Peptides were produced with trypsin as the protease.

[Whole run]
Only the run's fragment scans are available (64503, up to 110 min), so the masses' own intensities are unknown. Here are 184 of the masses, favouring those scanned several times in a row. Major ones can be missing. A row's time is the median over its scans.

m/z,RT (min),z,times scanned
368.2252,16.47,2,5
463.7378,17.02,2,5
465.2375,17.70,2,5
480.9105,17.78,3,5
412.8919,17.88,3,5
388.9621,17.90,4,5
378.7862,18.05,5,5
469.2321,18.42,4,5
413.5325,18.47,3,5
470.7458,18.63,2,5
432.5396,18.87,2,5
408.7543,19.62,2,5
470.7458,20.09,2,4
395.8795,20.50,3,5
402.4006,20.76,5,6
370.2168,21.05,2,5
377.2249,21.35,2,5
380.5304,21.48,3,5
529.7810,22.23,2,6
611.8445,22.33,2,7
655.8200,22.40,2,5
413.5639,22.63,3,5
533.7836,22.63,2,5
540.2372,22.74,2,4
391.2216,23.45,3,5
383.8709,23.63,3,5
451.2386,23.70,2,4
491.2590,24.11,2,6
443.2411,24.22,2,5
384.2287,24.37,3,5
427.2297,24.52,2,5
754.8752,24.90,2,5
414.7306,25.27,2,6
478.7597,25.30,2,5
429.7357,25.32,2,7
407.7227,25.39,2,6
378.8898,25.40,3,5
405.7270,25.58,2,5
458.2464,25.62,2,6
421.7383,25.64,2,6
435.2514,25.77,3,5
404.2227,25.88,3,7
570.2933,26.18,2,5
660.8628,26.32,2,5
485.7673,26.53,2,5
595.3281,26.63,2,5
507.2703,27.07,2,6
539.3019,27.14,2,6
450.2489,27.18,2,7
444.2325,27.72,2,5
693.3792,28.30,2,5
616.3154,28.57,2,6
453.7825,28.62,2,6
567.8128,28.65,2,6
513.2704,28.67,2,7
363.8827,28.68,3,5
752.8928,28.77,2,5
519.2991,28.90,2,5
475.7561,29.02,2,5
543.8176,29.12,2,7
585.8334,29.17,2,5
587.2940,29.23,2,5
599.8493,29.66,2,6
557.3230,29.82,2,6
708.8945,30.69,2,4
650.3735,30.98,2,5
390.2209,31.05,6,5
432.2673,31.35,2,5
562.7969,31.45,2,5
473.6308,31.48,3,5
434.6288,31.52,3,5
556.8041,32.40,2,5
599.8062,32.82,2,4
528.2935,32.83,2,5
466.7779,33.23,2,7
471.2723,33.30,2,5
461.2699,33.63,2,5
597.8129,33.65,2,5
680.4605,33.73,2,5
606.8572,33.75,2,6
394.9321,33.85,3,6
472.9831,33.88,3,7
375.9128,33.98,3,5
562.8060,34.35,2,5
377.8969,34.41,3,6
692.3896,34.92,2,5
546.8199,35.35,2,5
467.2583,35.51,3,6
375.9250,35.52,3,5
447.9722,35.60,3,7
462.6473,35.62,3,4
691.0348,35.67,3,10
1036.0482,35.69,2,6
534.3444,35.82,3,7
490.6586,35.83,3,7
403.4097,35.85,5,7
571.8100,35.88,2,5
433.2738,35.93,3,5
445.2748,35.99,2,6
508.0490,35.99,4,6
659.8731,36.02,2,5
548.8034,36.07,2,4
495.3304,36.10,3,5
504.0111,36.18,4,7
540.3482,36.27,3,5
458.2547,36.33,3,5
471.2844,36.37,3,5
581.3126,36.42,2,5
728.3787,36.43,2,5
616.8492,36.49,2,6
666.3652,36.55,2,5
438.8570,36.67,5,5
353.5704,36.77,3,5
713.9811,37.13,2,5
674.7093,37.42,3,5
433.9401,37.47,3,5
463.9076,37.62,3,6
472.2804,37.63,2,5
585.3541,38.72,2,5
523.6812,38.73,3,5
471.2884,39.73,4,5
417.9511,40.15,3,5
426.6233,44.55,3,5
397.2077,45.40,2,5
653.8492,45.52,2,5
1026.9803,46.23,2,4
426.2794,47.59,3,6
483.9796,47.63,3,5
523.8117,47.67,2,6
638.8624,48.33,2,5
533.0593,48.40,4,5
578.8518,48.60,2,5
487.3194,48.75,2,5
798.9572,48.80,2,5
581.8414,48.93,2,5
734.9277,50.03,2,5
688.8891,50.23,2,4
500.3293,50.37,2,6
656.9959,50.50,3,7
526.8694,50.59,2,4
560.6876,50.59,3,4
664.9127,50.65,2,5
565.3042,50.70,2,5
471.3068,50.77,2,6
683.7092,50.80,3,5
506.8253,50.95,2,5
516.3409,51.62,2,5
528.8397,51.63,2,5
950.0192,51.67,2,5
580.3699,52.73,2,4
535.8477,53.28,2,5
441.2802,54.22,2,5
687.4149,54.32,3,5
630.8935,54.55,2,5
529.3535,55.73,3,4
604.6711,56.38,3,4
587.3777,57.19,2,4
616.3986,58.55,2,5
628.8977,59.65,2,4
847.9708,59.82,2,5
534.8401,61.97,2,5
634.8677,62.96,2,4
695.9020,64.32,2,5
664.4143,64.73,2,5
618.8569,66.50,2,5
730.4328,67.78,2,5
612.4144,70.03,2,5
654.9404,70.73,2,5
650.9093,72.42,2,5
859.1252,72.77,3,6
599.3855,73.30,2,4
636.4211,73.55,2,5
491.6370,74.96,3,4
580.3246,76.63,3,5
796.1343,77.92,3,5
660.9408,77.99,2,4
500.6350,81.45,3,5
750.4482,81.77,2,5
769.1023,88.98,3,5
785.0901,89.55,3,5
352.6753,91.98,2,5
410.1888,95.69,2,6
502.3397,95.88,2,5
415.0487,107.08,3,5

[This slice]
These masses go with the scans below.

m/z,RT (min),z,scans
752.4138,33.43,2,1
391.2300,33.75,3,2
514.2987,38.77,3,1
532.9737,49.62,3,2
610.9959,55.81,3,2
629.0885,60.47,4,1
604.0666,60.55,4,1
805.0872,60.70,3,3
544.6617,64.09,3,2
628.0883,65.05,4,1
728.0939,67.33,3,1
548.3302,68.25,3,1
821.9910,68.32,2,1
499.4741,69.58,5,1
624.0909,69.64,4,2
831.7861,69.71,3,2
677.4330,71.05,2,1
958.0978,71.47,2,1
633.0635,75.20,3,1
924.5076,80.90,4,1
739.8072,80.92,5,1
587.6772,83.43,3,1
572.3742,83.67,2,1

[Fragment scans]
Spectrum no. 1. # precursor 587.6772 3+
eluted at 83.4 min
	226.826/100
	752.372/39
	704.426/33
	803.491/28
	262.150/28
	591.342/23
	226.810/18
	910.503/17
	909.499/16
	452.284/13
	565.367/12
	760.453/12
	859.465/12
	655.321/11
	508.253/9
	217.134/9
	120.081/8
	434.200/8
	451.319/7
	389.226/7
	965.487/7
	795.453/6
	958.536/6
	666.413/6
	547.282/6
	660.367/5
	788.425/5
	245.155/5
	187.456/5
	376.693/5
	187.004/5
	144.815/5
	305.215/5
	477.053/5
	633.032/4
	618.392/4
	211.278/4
Likeliest peptide: [+304.2071]-TGAGLVVAQILGN[+0.9840]SR (confidence 98%)
Peak annotations:
262.150 → y2
305.215 → cleaved tag
434.200 → y4
547.282 → y5
591.342 → b4
660.367 → y6
704.426 → b5
788.425 → y7
803.491 → b6
859.465 → y8
958.536 → y9

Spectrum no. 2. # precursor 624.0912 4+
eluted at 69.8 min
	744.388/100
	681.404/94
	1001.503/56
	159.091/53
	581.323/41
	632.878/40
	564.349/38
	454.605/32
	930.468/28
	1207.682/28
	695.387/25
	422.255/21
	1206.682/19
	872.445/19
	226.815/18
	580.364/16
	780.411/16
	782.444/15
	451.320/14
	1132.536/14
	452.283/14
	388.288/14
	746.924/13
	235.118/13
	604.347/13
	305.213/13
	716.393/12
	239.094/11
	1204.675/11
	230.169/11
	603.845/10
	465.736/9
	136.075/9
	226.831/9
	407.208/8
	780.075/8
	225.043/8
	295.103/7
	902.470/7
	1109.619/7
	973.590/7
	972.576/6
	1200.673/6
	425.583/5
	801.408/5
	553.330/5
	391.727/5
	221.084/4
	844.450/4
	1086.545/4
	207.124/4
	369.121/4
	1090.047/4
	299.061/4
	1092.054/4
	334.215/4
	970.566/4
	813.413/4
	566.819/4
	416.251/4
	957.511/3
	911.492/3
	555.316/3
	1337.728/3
Likeliest peptide: [+304.2071]-FEYWAMPHK[+304.2071]DEK[+304.2071] (confidence 99%)
Peak annotations:
136.075 → Imm-Y
159.091 → Imm-W
207.124 → int(PH-CO)
235.118 → int(PH)
305.213 → cleaved tag
422.255 → y5 3+
451.320 → y1
452.283 → b1
454.605 → y6 3+
553.330 → a2
564.349 → y4 2+
580.364 → y2
581.323 → b2
632.878 → y5 2+
681.404 → y6 2+
695.387 → y3
716.393 → a3
744.388 → b3
746.924 → y7 2+
782.444 → y8 2+
902.470 → a4
911.492 → int(PHK[+304.2071]DE)
930.468 → b4
1001.503 → b5
1132.536 → b6

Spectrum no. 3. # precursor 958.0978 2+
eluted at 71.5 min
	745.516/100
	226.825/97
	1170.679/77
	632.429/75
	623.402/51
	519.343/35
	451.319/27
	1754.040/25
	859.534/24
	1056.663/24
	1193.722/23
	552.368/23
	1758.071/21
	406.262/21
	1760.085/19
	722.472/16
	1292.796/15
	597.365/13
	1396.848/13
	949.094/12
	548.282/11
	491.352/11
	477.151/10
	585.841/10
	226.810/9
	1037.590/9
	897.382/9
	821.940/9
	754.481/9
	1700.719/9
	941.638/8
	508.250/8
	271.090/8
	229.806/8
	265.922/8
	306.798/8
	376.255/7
Likeliest peptide: [+304.2071]-TILLPVDHVATK[+304.2071] (confidence 99%)
Peak annotations:
406.262 → b1
451.319 → y1
491.352 → a2
519.343 → b2
548.282 → int(PVDHV)
552.368 → y2
585.841 → y8 2+
597.365 → b8 2+
623.402 → y3
632.429 → b3
722.472 → y4
745.516 → b4
859.534 → y5
941.638 → b6
949.094 → prec-H2O 2+
1056.663 → b7
1170.679 → y8
1193.722 → b8
1292.796 → b9
1396.848 → y10

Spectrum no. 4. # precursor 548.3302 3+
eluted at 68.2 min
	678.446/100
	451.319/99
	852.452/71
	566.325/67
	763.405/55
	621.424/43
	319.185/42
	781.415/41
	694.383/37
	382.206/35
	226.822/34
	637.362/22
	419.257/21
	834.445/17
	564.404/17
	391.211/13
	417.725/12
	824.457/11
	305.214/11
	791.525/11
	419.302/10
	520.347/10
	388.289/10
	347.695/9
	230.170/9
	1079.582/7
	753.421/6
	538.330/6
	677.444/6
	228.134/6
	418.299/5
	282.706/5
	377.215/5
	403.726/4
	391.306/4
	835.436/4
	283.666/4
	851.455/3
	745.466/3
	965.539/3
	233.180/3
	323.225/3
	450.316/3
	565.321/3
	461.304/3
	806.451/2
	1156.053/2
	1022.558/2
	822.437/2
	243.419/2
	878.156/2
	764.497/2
Likeliest peptide: [+304.2071]-NFAGSAIGGLK[+304.2071] (confidence 99%)
Peak annotations:
228.134 → int(IGG)
282.706 → y2 2+
305.214 → cleaved tag
419.257 → b1
451.319 → y1
538.330 → a2
564.404 → y2
566.325 → b2
621.424 → y3
637.362 → b3
678.446 → y4
694.383 → b4
753.421 → a5
763.405 → b5-H2O
781.415 → b5
791.525 → y5
824.457 → a6
834.445 → b6-H2O
852.452 → b6
965.539 → b7
1022.558 → b8
1079.582 → b9

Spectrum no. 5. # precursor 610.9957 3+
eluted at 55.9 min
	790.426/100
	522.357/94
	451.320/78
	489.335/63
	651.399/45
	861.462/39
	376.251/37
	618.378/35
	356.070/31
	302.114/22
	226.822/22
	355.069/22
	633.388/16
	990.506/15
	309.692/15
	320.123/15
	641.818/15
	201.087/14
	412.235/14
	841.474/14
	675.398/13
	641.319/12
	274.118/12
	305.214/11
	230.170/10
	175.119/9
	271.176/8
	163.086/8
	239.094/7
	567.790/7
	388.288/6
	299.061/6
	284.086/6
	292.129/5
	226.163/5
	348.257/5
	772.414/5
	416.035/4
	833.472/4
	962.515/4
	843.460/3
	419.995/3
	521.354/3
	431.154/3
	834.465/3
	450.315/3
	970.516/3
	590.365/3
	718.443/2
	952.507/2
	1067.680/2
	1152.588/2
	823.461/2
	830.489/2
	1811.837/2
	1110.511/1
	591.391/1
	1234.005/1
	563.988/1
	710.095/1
Likeliest peptide: unidentified

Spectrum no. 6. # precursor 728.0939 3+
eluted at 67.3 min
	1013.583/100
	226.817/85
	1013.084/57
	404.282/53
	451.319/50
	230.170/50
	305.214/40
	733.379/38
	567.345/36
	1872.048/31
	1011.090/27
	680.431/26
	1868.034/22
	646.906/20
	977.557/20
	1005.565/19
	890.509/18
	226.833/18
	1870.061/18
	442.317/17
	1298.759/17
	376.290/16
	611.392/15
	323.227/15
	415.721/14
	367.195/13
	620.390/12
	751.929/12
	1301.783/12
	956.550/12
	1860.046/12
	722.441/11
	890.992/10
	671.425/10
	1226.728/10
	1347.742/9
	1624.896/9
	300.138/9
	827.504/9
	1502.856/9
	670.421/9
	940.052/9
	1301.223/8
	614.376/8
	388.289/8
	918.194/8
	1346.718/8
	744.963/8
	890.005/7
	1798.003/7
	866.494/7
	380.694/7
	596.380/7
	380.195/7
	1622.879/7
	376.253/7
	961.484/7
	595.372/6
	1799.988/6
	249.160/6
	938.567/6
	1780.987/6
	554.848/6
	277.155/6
Likeliest peptide: [+304.2071]-VYIFENGGDK[+304.2071]K[+304.2071] (confidence 99%)
Peak annotations:
305.214 → cleaved tag
376.290 → a1
404.282 → b1
442.317 → y2 2+
451.319 → y1
567.345 → b2
680.431 → b3
751.929 → y8 2+
827.504 → b4
866.494 → b10 2+
890.005 → y10 2+
956.550 → b5
1226.728 → y6
1502.856 → y8

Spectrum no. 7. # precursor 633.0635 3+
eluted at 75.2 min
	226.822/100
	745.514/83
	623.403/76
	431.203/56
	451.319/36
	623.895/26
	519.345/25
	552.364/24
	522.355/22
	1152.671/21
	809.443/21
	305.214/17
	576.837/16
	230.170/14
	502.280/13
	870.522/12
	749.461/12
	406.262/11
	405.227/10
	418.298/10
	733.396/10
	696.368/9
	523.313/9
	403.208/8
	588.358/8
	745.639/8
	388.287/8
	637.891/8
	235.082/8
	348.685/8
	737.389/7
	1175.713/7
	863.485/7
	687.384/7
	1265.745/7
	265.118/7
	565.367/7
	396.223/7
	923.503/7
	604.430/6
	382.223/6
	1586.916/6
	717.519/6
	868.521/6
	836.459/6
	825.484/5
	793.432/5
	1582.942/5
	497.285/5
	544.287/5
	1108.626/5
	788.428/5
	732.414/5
Compared with scan 3, the neutral mass is about 18.01 Da lighter. Recurring here: scan 3's b1, b2, b4, y1, y2 and y3. Shifted by that mass, divided by the ion's charge: scan 3's b8 to 1175.713, b8 2+ to 588.358, y8 to 1152.671, y8 2+ to 576.837.
Likeliest peptide: [+304.2071]-TILLPVD[-18.0106]HVATK[+304.2071] (confidence 85%)
Peak annotations:
305.214 → cleaved tag
406.262 → b1
431.203 → int(PVD[-18.0106]H)
451.319 → y1
519.345 → b2
552.364 → y2
576.837 → y8 2+
588.358 → b8 2+
604.430 → a3
623.403 → y3
637.891 → b9 2+
717.519 → a4
745.514 → b4
1152.671 → y8
1175.713 → b8
1265.745 → y9

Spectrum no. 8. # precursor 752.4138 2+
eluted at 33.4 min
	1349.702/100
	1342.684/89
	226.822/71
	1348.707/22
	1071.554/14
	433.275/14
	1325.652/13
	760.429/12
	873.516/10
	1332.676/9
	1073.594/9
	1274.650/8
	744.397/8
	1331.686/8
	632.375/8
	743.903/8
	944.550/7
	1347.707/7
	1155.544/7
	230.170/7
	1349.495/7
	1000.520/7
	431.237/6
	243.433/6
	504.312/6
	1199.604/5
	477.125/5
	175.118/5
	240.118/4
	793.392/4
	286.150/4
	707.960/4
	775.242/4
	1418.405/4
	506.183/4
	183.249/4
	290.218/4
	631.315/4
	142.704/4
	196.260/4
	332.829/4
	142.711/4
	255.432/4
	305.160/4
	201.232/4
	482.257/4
Likeliest peptide: [+304.2071]-QAQQLAEQQR (confidence 99%)
Peak annotations:
175.118 → y1
286.150 → y2-NH3
431.237 → y3
433.275 → b1
504.312 → b2
631.315 → y5
632.375 → b3
743.903 → prec-NH3 2+
744.397 → y6
760.429 → b4
873.516 → b5
944.550 → b6
1000.520 → y8
1071.554 → y9
1073.594 → b7

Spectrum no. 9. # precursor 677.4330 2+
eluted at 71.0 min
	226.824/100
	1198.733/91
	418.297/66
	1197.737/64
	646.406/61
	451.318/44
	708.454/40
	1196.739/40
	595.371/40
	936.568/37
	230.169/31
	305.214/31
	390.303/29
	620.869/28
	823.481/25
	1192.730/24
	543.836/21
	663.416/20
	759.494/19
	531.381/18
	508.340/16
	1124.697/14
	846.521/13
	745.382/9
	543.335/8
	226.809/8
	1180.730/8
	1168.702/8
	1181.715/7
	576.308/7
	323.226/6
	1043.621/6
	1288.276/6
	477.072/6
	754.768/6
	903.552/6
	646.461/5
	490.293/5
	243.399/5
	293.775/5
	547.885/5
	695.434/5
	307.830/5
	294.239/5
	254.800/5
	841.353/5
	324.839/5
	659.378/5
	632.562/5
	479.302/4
Likeliest peptide: [+304.2071]-IIDLSGK[+304.2071] (confidence 90%); or [+304.2071]-LIDLSGK[+304.2071] (confidence 5%)
I/L variants: identical fragment masses.
Peak annotations under the best match:
305.214 → cleaved tag
390.303 → a1
418.297 → b1
451.318 → y1
508.340 → y2
531.381 → b2
595.371 → y3
646.406 → b3
708.454 → y4
759.494 → b4
823.481 → y5
846.521 → b5
903.552 → b6
936.568 → y6

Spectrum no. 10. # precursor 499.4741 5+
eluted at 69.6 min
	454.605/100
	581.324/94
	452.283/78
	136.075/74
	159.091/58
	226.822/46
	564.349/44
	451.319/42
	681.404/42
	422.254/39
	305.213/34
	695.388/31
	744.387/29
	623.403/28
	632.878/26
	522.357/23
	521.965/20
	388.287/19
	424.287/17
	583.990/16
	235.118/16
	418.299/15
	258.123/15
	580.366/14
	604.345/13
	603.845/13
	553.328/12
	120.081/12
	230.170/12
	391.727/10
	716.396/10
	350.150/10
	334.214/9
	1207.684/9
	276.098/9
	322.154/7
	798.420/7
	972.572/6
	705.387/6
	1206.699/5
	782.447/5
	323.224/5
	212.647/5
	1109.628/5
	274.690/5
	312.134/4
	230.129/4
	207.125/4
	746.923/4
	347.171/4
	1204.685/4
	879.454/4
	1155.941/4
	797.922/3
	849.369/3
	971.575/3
Same neutral mass as scan 2, in a different charge state and at about the same time. The peaks in common include that scan's y3, y4 2+, y5 2+, y5 3+, y6 2+, y6 3+, y7 2+ and y8 2+.
Likeliest peptide: [+304.2071]-FEYWAMPHK[+304.2071]DEK[+304.2071] (confidence 99%)
Peak annotations:
120.081 → Imm-F
136.075 → Imm-Y
159.091 → Imm-W
207.125 → int(PH-CO)
230.129 → int(WA-CO)
235.118 → int(PH)
258.123 → int(WA)
305.213 → cleaved tag
322.154 → int(YW-CO)
350.150 → int(YW)
422.254 → y5 3+
424.287 → a1
451.319 → y1
452.283 → b1
454.605 → y6 3+
521.965 → y8 3+
553.328 → a2
564.349 → y4 2+
580.366 → y2
581.324 → b2
583.990 → y9 3+
632.878 → y5 2+
681.404 → y6 2+
695.388 → y3
716.396 → a3
744.387 → b3
746.923 → y7 2+
782.447 → y8 2+

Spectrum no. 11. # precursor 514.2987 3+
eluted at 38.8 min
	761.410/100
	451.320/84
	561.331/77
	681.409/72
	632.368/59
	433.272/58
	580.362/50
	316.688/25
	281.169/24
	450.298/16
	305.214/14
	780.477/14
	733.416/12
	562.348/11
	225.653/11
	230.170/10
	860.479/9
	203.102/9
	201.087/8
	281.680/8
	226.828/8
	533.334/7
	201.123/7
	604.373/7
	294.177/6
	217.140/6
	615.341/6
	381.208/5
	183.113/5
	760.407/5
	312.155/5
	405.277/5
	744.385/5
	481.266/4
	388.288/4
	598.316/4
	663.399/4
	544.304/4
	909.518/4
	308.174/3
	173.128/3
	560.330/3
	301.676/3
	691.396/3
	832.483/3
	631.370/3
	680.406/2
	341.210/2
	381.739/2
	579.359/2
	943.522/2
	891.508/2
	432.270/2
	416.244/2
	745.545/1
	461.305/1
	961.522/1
Likeliest peptide: [+304.2071]-QQAEVTEK[+304.2071] (confidence 99%)
Peak annotations:
173.128 → int(VT-CO)
183.113 → int(VT-H2O)
201.087 → int(AE)
201.123 → int(VT)
281.680 → y2-H2O 2+
305.214 → cleaved tag
341.210 → y3 2+
381.739 → y4-H2O 2+
405.277 → a1
433.272 → b1
451.320 → y1
533.334 → a2
544.304 → b2-NH3
561.331 → b2
562.348 → y2-H2O
580.362 → y2
604.373 → a3
615.341 → b3-NH3
632.368 → b3
663.399 → y3-H2O
681.409 → y3
733.416 → a4
744.385 → b4-NH3
761.410 → b4
780.477 → y4
832.483 → a5
860.479 → b5
891.508 → y5-H2O
909.518 → y5
943.522 → b6-H2O
961.522 → b6

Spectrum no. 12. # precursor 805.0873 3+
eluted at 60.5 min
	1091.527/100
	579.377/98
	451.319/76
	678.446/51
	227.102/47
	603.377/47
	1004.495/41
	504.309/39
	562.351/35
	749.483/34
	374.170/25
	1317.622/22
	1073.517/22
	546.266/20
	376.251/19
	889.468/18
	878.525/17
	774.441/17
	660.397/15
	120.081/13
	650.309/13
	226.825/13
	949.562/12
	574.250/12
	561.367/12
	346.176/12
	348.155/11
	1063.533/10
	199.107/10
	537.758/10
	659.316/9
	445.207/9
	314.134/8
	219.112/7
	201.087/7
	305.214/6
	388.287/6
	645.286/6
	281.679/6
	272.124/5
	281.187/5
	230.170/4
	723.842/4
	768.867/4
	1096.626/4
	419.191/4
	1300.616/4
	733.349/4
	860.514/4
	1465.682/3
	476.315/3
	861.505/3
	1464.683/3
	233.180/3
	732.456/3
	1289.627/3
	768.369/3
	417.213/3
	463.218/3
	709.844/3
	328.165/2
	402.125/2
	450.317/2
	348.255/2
Likeliest peptide: [+304.2071]-AQVGNDDSPEFAEAVQK[+304.2071] (confidence 99%)
Peak annotations:
120.081 → Imm-F
199.107 → int(PE-CO)
201.087 → int(AE)
219.112 → int(FA)
227.102 → int(PE)
272.124 → int(AEA)
281.679 → y2-NH3 2+
305.214 → cleaved tag
314.134 → int(SPE)
348.155 → int(EFA)
348.255 → a1
374.170 → int(PEF)
376.251 → b1
402.125 → int(GNDD)
419.191 → int(FAEA)
445.207 → int(PEFA)
451.319 → y1
476.315 → a2
504.309 → b2
561.367 → y2-H2O
562.351 → y2-NH3
574.250 → int(PEFAE)
579.377 → y2
603.377 → b3
645.286 → int(PEFAEA)
660.397 → b4
678.446 → y3
732.456 → y4-NH3
749.483 → y4
774.441 → b5
860.514 → y5-H2O
861.505 → y5-NH3
878.525 → y5
889.468 → b6
949.562 → y6
1004.495 → b7
1063.533 → a8
1073.517 → b8-H2O
1091.527 → b8
1096.626 → y7
1289.627 → a10
1317.622 → b10
1464.683 → b11
1465.682 → b11 isotope

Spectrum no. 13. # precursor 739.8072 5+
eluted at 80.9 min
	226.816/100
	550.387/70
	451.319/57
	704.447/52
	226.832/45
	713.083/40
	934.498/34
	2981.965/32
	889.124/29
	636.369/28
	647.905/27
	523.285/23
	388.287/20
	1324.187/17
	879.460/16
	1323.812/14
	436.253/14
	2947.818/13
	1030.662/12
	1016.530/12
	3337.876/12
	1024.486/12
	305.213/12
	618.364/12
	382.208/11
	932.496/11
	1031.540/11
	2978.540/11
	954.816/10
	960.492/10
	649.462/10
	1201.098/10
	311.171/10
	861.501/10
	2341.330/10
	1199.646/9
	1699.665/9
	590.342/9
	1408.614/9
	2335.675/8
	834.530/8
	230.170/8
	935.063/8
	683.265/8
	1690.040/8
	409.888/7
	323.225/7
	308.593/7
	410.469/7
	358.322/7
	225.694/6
Likeliest peptide: [+304.2071]-MSLQDVETM[+15.9949]MPHDLVNAK[+304.2071]PVNAVVK[+304.2071] (confidence 50%); or [+304.2071]-MSLQDVETMM[+15.9949]PHDLVNAK[+304.2071]PVNAVVK[+304.2071] (confidence 40%)
Same sequence; the site is what is uncertain.
Peak annotations under the best match:
305.213 → cleaved tag
311.171 → int(PVN)
382.208 → int(PVNA)
436.253 → b1
451.319 → y1
523.285 → b2
550.387 → y2
618.364 → b3-H2O
636.369 → b3
649.462 → y3
834.530 → y5
879.460 → b5
889.124 → b18 3+
1024.486 → b15 2+
1030.662 → y7
1324.187 → b18-H2O 2+

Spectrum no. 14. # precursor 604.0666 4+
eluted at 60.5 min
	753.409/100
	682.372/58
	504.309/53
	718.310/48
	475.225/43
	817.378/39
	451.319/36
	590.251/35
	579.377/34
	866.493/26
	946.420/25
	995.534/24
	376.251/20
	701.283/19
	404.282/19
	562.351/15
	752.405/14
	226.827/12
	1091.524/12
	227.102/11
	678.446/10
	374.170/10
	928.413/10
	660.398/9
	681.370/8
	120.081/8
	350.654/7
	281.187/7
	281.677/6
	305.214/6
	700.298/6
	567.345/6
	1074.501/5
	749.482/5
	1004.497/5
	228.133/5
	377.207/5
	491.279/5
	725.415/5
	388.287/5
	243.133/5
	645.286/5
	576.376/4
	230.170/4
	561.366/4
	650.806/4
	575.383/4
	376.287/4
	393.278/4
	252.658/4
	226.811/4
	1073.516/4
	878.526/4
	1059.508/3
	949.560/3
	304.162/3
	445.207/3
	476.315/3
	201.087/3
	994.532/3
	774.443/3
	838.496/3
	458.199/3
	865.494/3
Same neutral mass as scan 12, in a different charge state and at about the same time. Recurring here: scan 12's b7, b8, y1, y2, y3, y4, y5 and y6.
Likeliest peptide: [+304.2071]-AQVGNDDSPEFAEAVQK[+304.2071] (confidence 99%)
Peak annotations:
120.081 → Imm-F
281.677 → y2-NH3 2+
305.214 → cleaved tag
374.170 → int(PEF)
376.251 → b1
445.207 → int(PEFA)
451.319 → y1
476.315 → a2
504.309 → b2
561.366 → y2-H2O
562.351 → y2-NH3
575.383 → a3
579.377 → y2
645.286 → int(PEFAEA)
660.398 → b4
678.446 → y3
749.482 → y4
774.443 → b5
878.526 → y5
949.560 → y6
1004.497 → b7
1073.516 → b8-H2O
1074.501 → b8-NH3
1091.524 → b8

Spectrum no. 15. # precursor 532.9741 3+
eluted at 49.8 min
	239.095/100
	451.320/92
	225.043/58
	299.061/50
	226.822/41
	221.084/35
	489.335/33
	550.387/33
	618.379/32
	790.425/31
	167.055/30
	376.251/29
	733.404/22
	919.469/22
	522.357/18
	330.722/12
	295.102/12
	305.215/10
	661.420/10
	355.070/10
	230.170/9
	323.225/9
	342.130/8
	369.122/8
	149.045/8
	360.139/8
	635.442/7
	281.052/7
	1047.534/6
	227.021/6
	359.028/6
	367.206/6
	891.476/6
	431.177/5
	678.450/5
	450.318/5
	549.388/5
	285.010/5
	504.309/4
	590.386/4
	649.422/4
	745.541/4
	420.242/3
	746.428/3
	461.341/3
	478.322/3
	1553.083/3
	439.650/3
Likeliest peptide: [+304.2071]-ALEN[+0.9840]GEQVK[+304.2071] (confidence 99%)
Peak annotations:
305.215 → cleaved tag
376.251 → b1
451.320 → y1
461.341 → a2
489.335 → b2
550.387 → y2
590.386 → a3
618.379 → b3
661.420 → y3-NH3
678.450 → y3
733.404 → b4
790.425 → b5
891.476 → a6
919.469 → b6
1047.534 → b7

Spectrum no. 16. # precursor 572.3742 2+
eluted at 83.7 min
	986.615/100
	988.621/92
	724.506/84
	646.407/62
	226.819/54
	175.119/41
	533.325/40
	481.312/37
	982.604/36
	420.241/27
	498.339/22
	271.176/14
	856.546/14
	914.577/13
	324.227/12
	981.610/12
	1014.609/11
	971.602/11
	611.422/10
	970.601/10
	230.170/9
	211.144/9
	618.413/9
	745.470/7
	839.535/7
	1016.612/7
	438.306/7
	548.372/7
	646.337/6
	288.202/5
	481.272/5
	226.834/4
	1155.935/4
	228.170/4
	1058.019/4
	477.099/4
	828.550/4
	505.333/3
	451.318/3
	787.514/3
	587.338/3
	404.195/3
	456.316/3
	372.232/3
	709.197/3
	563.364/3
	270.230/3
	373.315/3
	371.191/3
Likeliest peptide: [+304.2071]-DLLIPLR (confidence 45%); or [+304.2071]-DLIIPIR (confidence 45%)
I/L variants: identical fragment masses.
Peak annotations under the best match:
175.119 → y1
211.144 → int(IP)
271.176 → y2-NH3
288.202 → y2
324.227 → int(LIP)
420.241 → b1
481.312 → y4-NH3
498.339 → y4
505.333 → a2
533.325 → b2
563.364 → prec-H2O 2+
611.422 → y5
618.413 → a3
646.407 → b3
724.506 → y6
828.550 → a5
856.546 → b5

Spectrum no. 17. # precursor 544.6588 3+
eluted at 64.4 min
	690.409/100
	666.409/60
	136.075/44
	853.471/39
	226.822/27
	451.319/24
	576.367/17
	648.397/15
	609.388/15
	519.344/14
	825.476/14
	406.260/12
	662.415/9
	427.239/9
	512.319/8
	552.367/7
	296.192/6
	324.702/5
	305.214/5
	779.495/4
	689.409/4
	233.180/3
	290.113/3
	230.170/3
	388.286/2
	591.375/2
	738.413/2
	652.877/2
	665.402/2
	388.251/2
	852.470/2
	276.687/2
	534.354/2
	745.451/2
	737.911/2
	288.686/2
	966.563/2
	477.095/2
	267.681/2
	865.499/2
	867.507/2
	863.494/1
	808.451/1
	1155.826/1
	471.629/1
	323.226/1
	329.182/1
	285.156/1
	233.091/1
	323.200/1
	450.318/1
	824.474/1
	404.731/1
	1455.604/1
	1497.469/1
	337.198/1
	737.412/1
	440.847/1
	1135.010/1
Likeliest peptide: [+304.2071]-TLGNYLGGTK[+304.2071] (confidence 99%)
Peak annotations:
136.075 → Imm-Y
267.681 → y2-H2O 2+
276.687 → y2 2+
285.156 → int(LGN)
296.192 → y3-H2O 2+
305.214 → cleaved tag
324.702 → y4-H2O 2+
329.182 → int(LGGT)
406.260 → b1
451.319 → y1
519.344 → b2
534.354 → y2-H2O
552.367 → y2
576.367 → b3
591.375 → y3-H2O
609.388 → y3
648.397 → y4-H2O
662.415 → a4
666.409 → y4
690.409 → b4
779.495 → y5
825.476 → a5
853.471 → b5
966.563 → b6

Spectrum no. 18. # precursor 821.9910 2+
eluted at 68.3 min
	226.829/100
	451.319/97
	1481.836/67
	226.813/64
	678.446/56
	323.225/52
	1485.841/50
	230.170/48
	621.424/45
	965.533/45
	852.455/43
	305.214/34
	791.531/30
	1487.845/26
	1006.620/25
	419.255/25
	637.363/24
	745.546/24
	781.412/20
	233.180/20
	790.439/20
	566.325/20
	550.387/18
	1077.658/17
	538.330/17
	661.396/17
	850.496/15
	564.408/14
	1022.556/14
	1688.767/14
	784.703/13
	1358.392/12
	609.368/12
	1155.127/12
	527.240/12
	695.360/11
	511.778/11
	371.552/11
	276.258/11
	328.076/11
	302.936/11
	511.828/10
The same neutral mass as scan 4, at another charge and at about the same time. Shared peaks include scan 4's b6, b7, b8, y1, y2, y3, y4 and y5.
Likeliest peptide: [+304.2071]-NFAGSAIGGLK[+304.2071] (confidence 99%)
Peak annotations:
305.214 → cleaved tag
419.255 → b1
451.319 → y1
538.330 → a2
564.408 → y2
566.325 → b2
609.368 → a3
621.424 → y3
637.363 → b3
678.446 → y4
781.412 → b5
791.531 → y5
852.455 → b6
965.533 → b7
1006.620 → y8
1022.556 → b8
1077.658 → y9

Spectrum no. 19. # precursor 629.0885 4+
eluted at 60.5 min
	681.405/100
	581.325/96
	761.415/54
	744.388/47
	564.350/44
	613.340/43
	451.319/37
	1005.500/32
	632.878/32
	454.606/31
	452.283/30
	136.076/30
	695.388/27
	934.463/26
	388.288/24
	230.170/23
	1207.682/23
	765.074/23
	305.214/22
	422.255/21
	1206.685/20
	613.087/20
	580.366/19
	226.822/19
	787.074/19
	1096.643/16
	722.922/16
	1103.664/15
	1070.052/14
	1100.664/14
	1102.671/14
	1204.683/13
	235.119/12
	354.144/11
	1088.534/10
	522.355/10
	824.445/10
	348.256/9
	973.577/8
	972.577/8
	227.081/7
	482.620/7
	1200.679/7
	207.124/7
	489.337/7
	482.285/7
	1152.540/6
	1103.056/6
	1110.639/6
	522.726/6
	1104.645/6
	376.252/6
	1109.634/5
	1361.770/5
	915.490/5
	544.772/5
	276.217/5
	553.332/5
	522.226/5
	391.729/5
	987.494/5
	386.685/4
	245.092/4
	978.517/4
Relative to scan 2, the neutral mass is about 19.99 Da heavier. Recurring here: that scan's y1, y2, y3, y4 2+, y5 2+, y5 3+, y6 2+ and y6 3+. Shifted by that mass: scan 2's b6 to 1152.540.
Likeliest peptide: [+304.2071]-FEYW[+3.9949]AM[+15.9949]PHK[+304.2071]DEK[+304.2071] (confidence 90%)
Peak annotations:
136.076 → Imm-Y
207.124 → int(PH-CO)
235.119 → int(PH)
305.214 → cleaved tag
354.144 → int(YW[+3.9949])
422.255 → y5 3+
451.319 → y1
452.283 → b1
454.606 → y6 3+
553.332 → a2
564.350 → y4 2+
580.366 → y2
581.325 → b2
613.087 → prec-CH4SO 4+
613.340 → prec-CH4SO 4+ isotope
632.878 → y5 2+
681.405 → y6 2+
695.388 → y3
744.388 → b3
934.463 → b4
987.494 → b5-H2O
1005.500 → b5
1088.534 → b6-CH4SO
1152.540 → b6

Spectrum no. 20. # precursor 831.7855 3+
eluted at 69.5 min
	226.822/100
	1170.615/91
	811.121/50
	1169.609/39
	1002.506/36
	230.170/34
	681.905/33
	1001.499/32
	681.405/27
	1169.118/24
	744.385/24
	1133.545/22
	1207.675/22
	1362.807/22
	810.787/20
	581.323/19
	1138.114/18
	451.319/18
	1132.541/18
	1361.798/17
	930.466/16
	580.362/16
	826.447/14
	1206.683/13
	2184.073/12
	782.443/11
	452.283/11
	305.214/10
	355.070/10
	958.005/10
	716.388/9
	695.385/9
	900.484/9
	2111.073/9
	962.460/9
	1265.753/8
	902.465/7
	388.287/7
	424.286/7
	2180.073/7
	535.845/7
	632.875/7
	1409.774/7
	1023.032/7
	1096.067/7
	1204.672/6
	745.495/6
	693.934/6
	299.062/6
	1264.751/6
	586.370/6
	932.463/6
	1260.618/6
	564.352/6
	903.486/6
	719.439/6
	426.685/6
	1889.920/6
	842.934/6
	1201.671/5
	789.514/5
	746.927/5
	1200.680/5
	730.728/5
Same neutral mass as scan 10, at another charge and at about the same time. Recurring here: that scan's y1, y2, y3, y4 2+, y5 2+, y6 2+, y7 2+ and y8 2+.
Likeliest peptide: [+304.2071]-FEYWAMPHK[+304.2071]DEK[+304.2071] (confidence 99%)
Peak annotations:
305.214 → cleaved tag
424.286 → a1
451.319 → y1
452.283 → b1
564.352 → y4 2+
580.362 → y2
581.323 → b2
632.875 → y5 2+
681.405 → y6 2+
681.905 → y6 2+ isotope
695.385 → y3
716.388 → a3
744.385 → b3
746.927 → y7 2+
782.443 → y8 2+
902.465 → a4
930.466 → b4
1001.499 → b5
1002.506 → b5 isotope
1132.541 → b6
1133.545 → b6 isotope
1264.751 → y5
1265.753 → y5 isotope
1361.798 → y6
1362.807 → y6 isotope

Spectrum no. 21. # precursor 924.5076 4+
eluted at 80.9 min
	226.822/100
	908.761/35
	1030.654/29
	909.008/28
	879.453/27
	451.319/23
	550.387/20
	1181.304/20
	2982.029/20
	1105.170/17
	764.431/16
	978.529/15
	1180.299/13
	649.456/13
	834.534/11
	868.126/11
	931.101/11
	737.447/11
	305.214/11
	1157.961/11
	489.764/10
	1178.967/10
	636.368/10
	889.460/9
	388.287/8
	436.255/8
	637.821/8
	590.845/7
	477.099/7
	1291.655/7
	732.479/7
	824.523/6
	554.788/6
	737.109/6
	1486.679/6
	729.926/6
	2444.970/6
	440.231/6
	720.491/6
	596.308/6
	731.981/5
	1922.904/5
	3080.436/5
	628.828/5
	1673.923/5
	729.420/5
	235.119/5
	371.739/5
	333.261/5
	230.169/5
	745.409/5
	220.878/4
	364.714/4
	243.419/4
Likeliest peptide: [+304.2071]-MSLQDVETMM[+15.9949]PHDLVNAK[+304.2071]PVNAVVK[+304.2071] (confidence 50%); or [+304.2071]-MSLQDVETM[+15.9949]MPHDLVNAK[+304.2071]PVNAVVK[+304.2071] (confidence 45%)
Same sequence; the site is what is uncertain.
Peak annotations under the best match:
305.214 → cleaved tag
436.255 → b1
451.319 → y1
550.387 → y2
636.368 → b3
649.456 → y3
720.491 → y4
731.981 → y8 2+
732.479 → y8 2+ isotope
737.109 → y15 3+
737.447 → y15 3+ isotope
764.431 → b4
824.523 → y10 2+
834.534 → y5
879.453 → b5
978.529 → b6
1030.654 → y7
1105.170 → y15 2+
1486.679 → b10

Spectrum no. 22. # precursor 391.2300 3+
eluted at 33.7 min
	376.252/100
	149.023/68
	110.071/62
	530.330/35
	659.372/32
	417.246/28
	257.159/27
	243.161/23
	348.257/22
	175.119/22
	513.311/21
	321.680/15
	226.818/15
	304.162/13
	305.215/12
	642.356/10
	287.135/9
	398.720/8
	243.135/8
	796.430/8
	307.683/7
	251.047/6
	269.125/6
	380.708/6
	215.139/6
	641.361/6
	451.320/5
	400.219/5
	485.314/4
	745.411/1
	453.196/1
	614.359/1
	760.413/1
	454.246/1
Likeliest peptide: [+304.2071]-AHEIIER (confidence 99%)
Peak annotations:
110.071 → Imm-H
175.119 → y1
215.139 → int(EI-CO)
243.135 → int(EI)
257.159 → b2 2+
287.135 → y2-NH3
304.162 → y2
305.215 → cleaved tag
321.680 → b3 2+
348.257 → a1
376.252 → b1
398.720 → y6 2+
400.219 → y3-NH3
417.246 → y3
485.314 → a2
513.311 → b2
530.330 → y4
614.359 → a3
641.361 → y5-H2O
642.356 → b3
659.372 → y5
796.430 → y6

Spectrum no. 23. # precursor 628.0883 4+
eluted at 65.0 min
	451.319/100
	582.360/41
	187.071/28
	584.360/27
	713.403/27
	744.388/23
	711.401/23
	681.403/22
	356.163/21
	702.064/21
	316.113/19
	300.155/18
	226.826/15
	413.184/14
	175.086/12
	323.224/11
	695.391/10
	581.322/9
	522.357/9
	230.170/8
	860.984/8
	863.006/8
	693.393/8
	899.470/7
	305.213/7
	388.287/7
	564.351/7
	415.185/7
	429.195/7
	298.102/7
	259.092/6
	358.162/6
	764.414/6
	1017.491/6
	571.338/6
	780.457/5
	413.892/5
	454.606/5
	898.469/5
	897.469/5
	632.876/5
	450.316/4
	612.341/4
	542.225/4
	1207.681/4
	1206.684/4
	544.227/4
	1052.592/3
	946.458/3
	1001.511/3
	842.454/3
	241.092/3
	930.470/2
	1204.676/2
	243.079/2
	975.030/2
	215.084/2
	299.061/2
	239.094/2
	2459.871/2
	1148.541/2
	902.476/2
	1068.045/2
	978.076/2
Compared with scan 19, the neutral mass is about 4.00 Da lighter. Recurring here: scan 19's b2, b3, y1, y3, y4 2+, y5 2+, y6 2+ and y6 3+. Shifted by that mass: that scan's b4 to 930.470, b5 to 1001.511, b6 to 1148.541.
Likeliest peptide: [+304.2071]-FEYWAM[+15.9949]PHK[+304.2071]DEK[+304.2071] (confidence 99%)
Peak annotations:
305.213 → cleaved tag
451.319 → y1
454.606 → y6 3+
564.351 → y4 2+
581.322 → b2
632.876 → y5 2+
681.403 → y6 2+
695.391 → y3
744.388 → b3
899.470 → b9-NH3 2+
902.476 → a4
930.470 → b4
1001.511 → b5
1148.541 → b6

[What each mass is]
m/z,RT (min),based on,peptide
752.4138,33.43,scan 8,[+304.2071]-QAQQLAEQQR
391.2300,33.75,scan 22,[+304.2071]-AHEIIER
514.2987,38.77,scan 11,[+304.2071]-QQAEVTEK[+304.2071]
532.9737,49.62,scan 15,[+304.2071]-ALEN[+0.9840]GEQVK[+304.2071]
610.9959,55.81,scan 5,unlabelled
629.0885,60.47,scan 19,[+304.2071]-FEYW[+3.9949]AM[+15.9949]PHK[+304.2071]DEK[+304.2071]
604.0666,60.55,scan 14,[+304.2071]-AQVGNDDSPEFAEAVQK[+304.2071]
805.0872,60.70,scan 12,[+304.2071]-AQVGNDDSPEFAEAVQK[+304.2071]
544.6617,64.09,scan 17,[+304.2071]-TLGNYLGGTK[+304.2071]
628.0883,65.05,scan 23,[+304.2071]-FEYWAM[+15.9949]PHK[+304.2071]DEK[+304.2071]
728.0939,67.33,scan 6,[+304.2071]-VYIFENGGDK[+304.2071]K[+304.2071]
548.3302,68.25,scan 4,[+304.2071]-NFAGSAIGGLK[+304.2071]
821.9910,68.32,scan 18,[+304.2071]-NFAGSAIGGLK[+304.2071]
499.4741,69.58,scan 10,[+304.2071]-FEYWAMPHK[+304.2071]DEK[+304.2071]
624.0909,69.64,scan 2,[+304.2071]-FEYWAMPHK[+304.2071]DEK[+304.2071]
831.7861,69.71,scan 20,[+304.2071]-FEYWAMPHK[+304.2071]DEK[+304.2071]
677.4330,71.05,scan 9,[+304.2071]-IIDLSGK[+304.2071]
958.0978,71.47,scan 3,[+304.2071]-TILLPVDHVATK[+304.2071]
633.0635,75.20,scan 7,[+304.2071]-TILLPVD[-18.0106]HVATK[+304.2071]
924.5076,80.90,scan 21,[+304.2071]-MSLQDVETMM[+15.9949]PHDLVNAK[+304.2071]PVNAVVK[+304.2071] (site uncertain)
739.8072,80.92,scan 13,[+304.2071]-MSLQDVETM[+15.9949]MPHDLVNAK[+304.2071]PVNAVVK[+304.2071] (site uncertain)
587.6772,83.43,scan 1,[+304.2071]-TGAGLVVAQILGN[+0.9840]SR
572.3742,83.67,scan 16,[+304.2071]-DLLIPLR (I or L uncertain)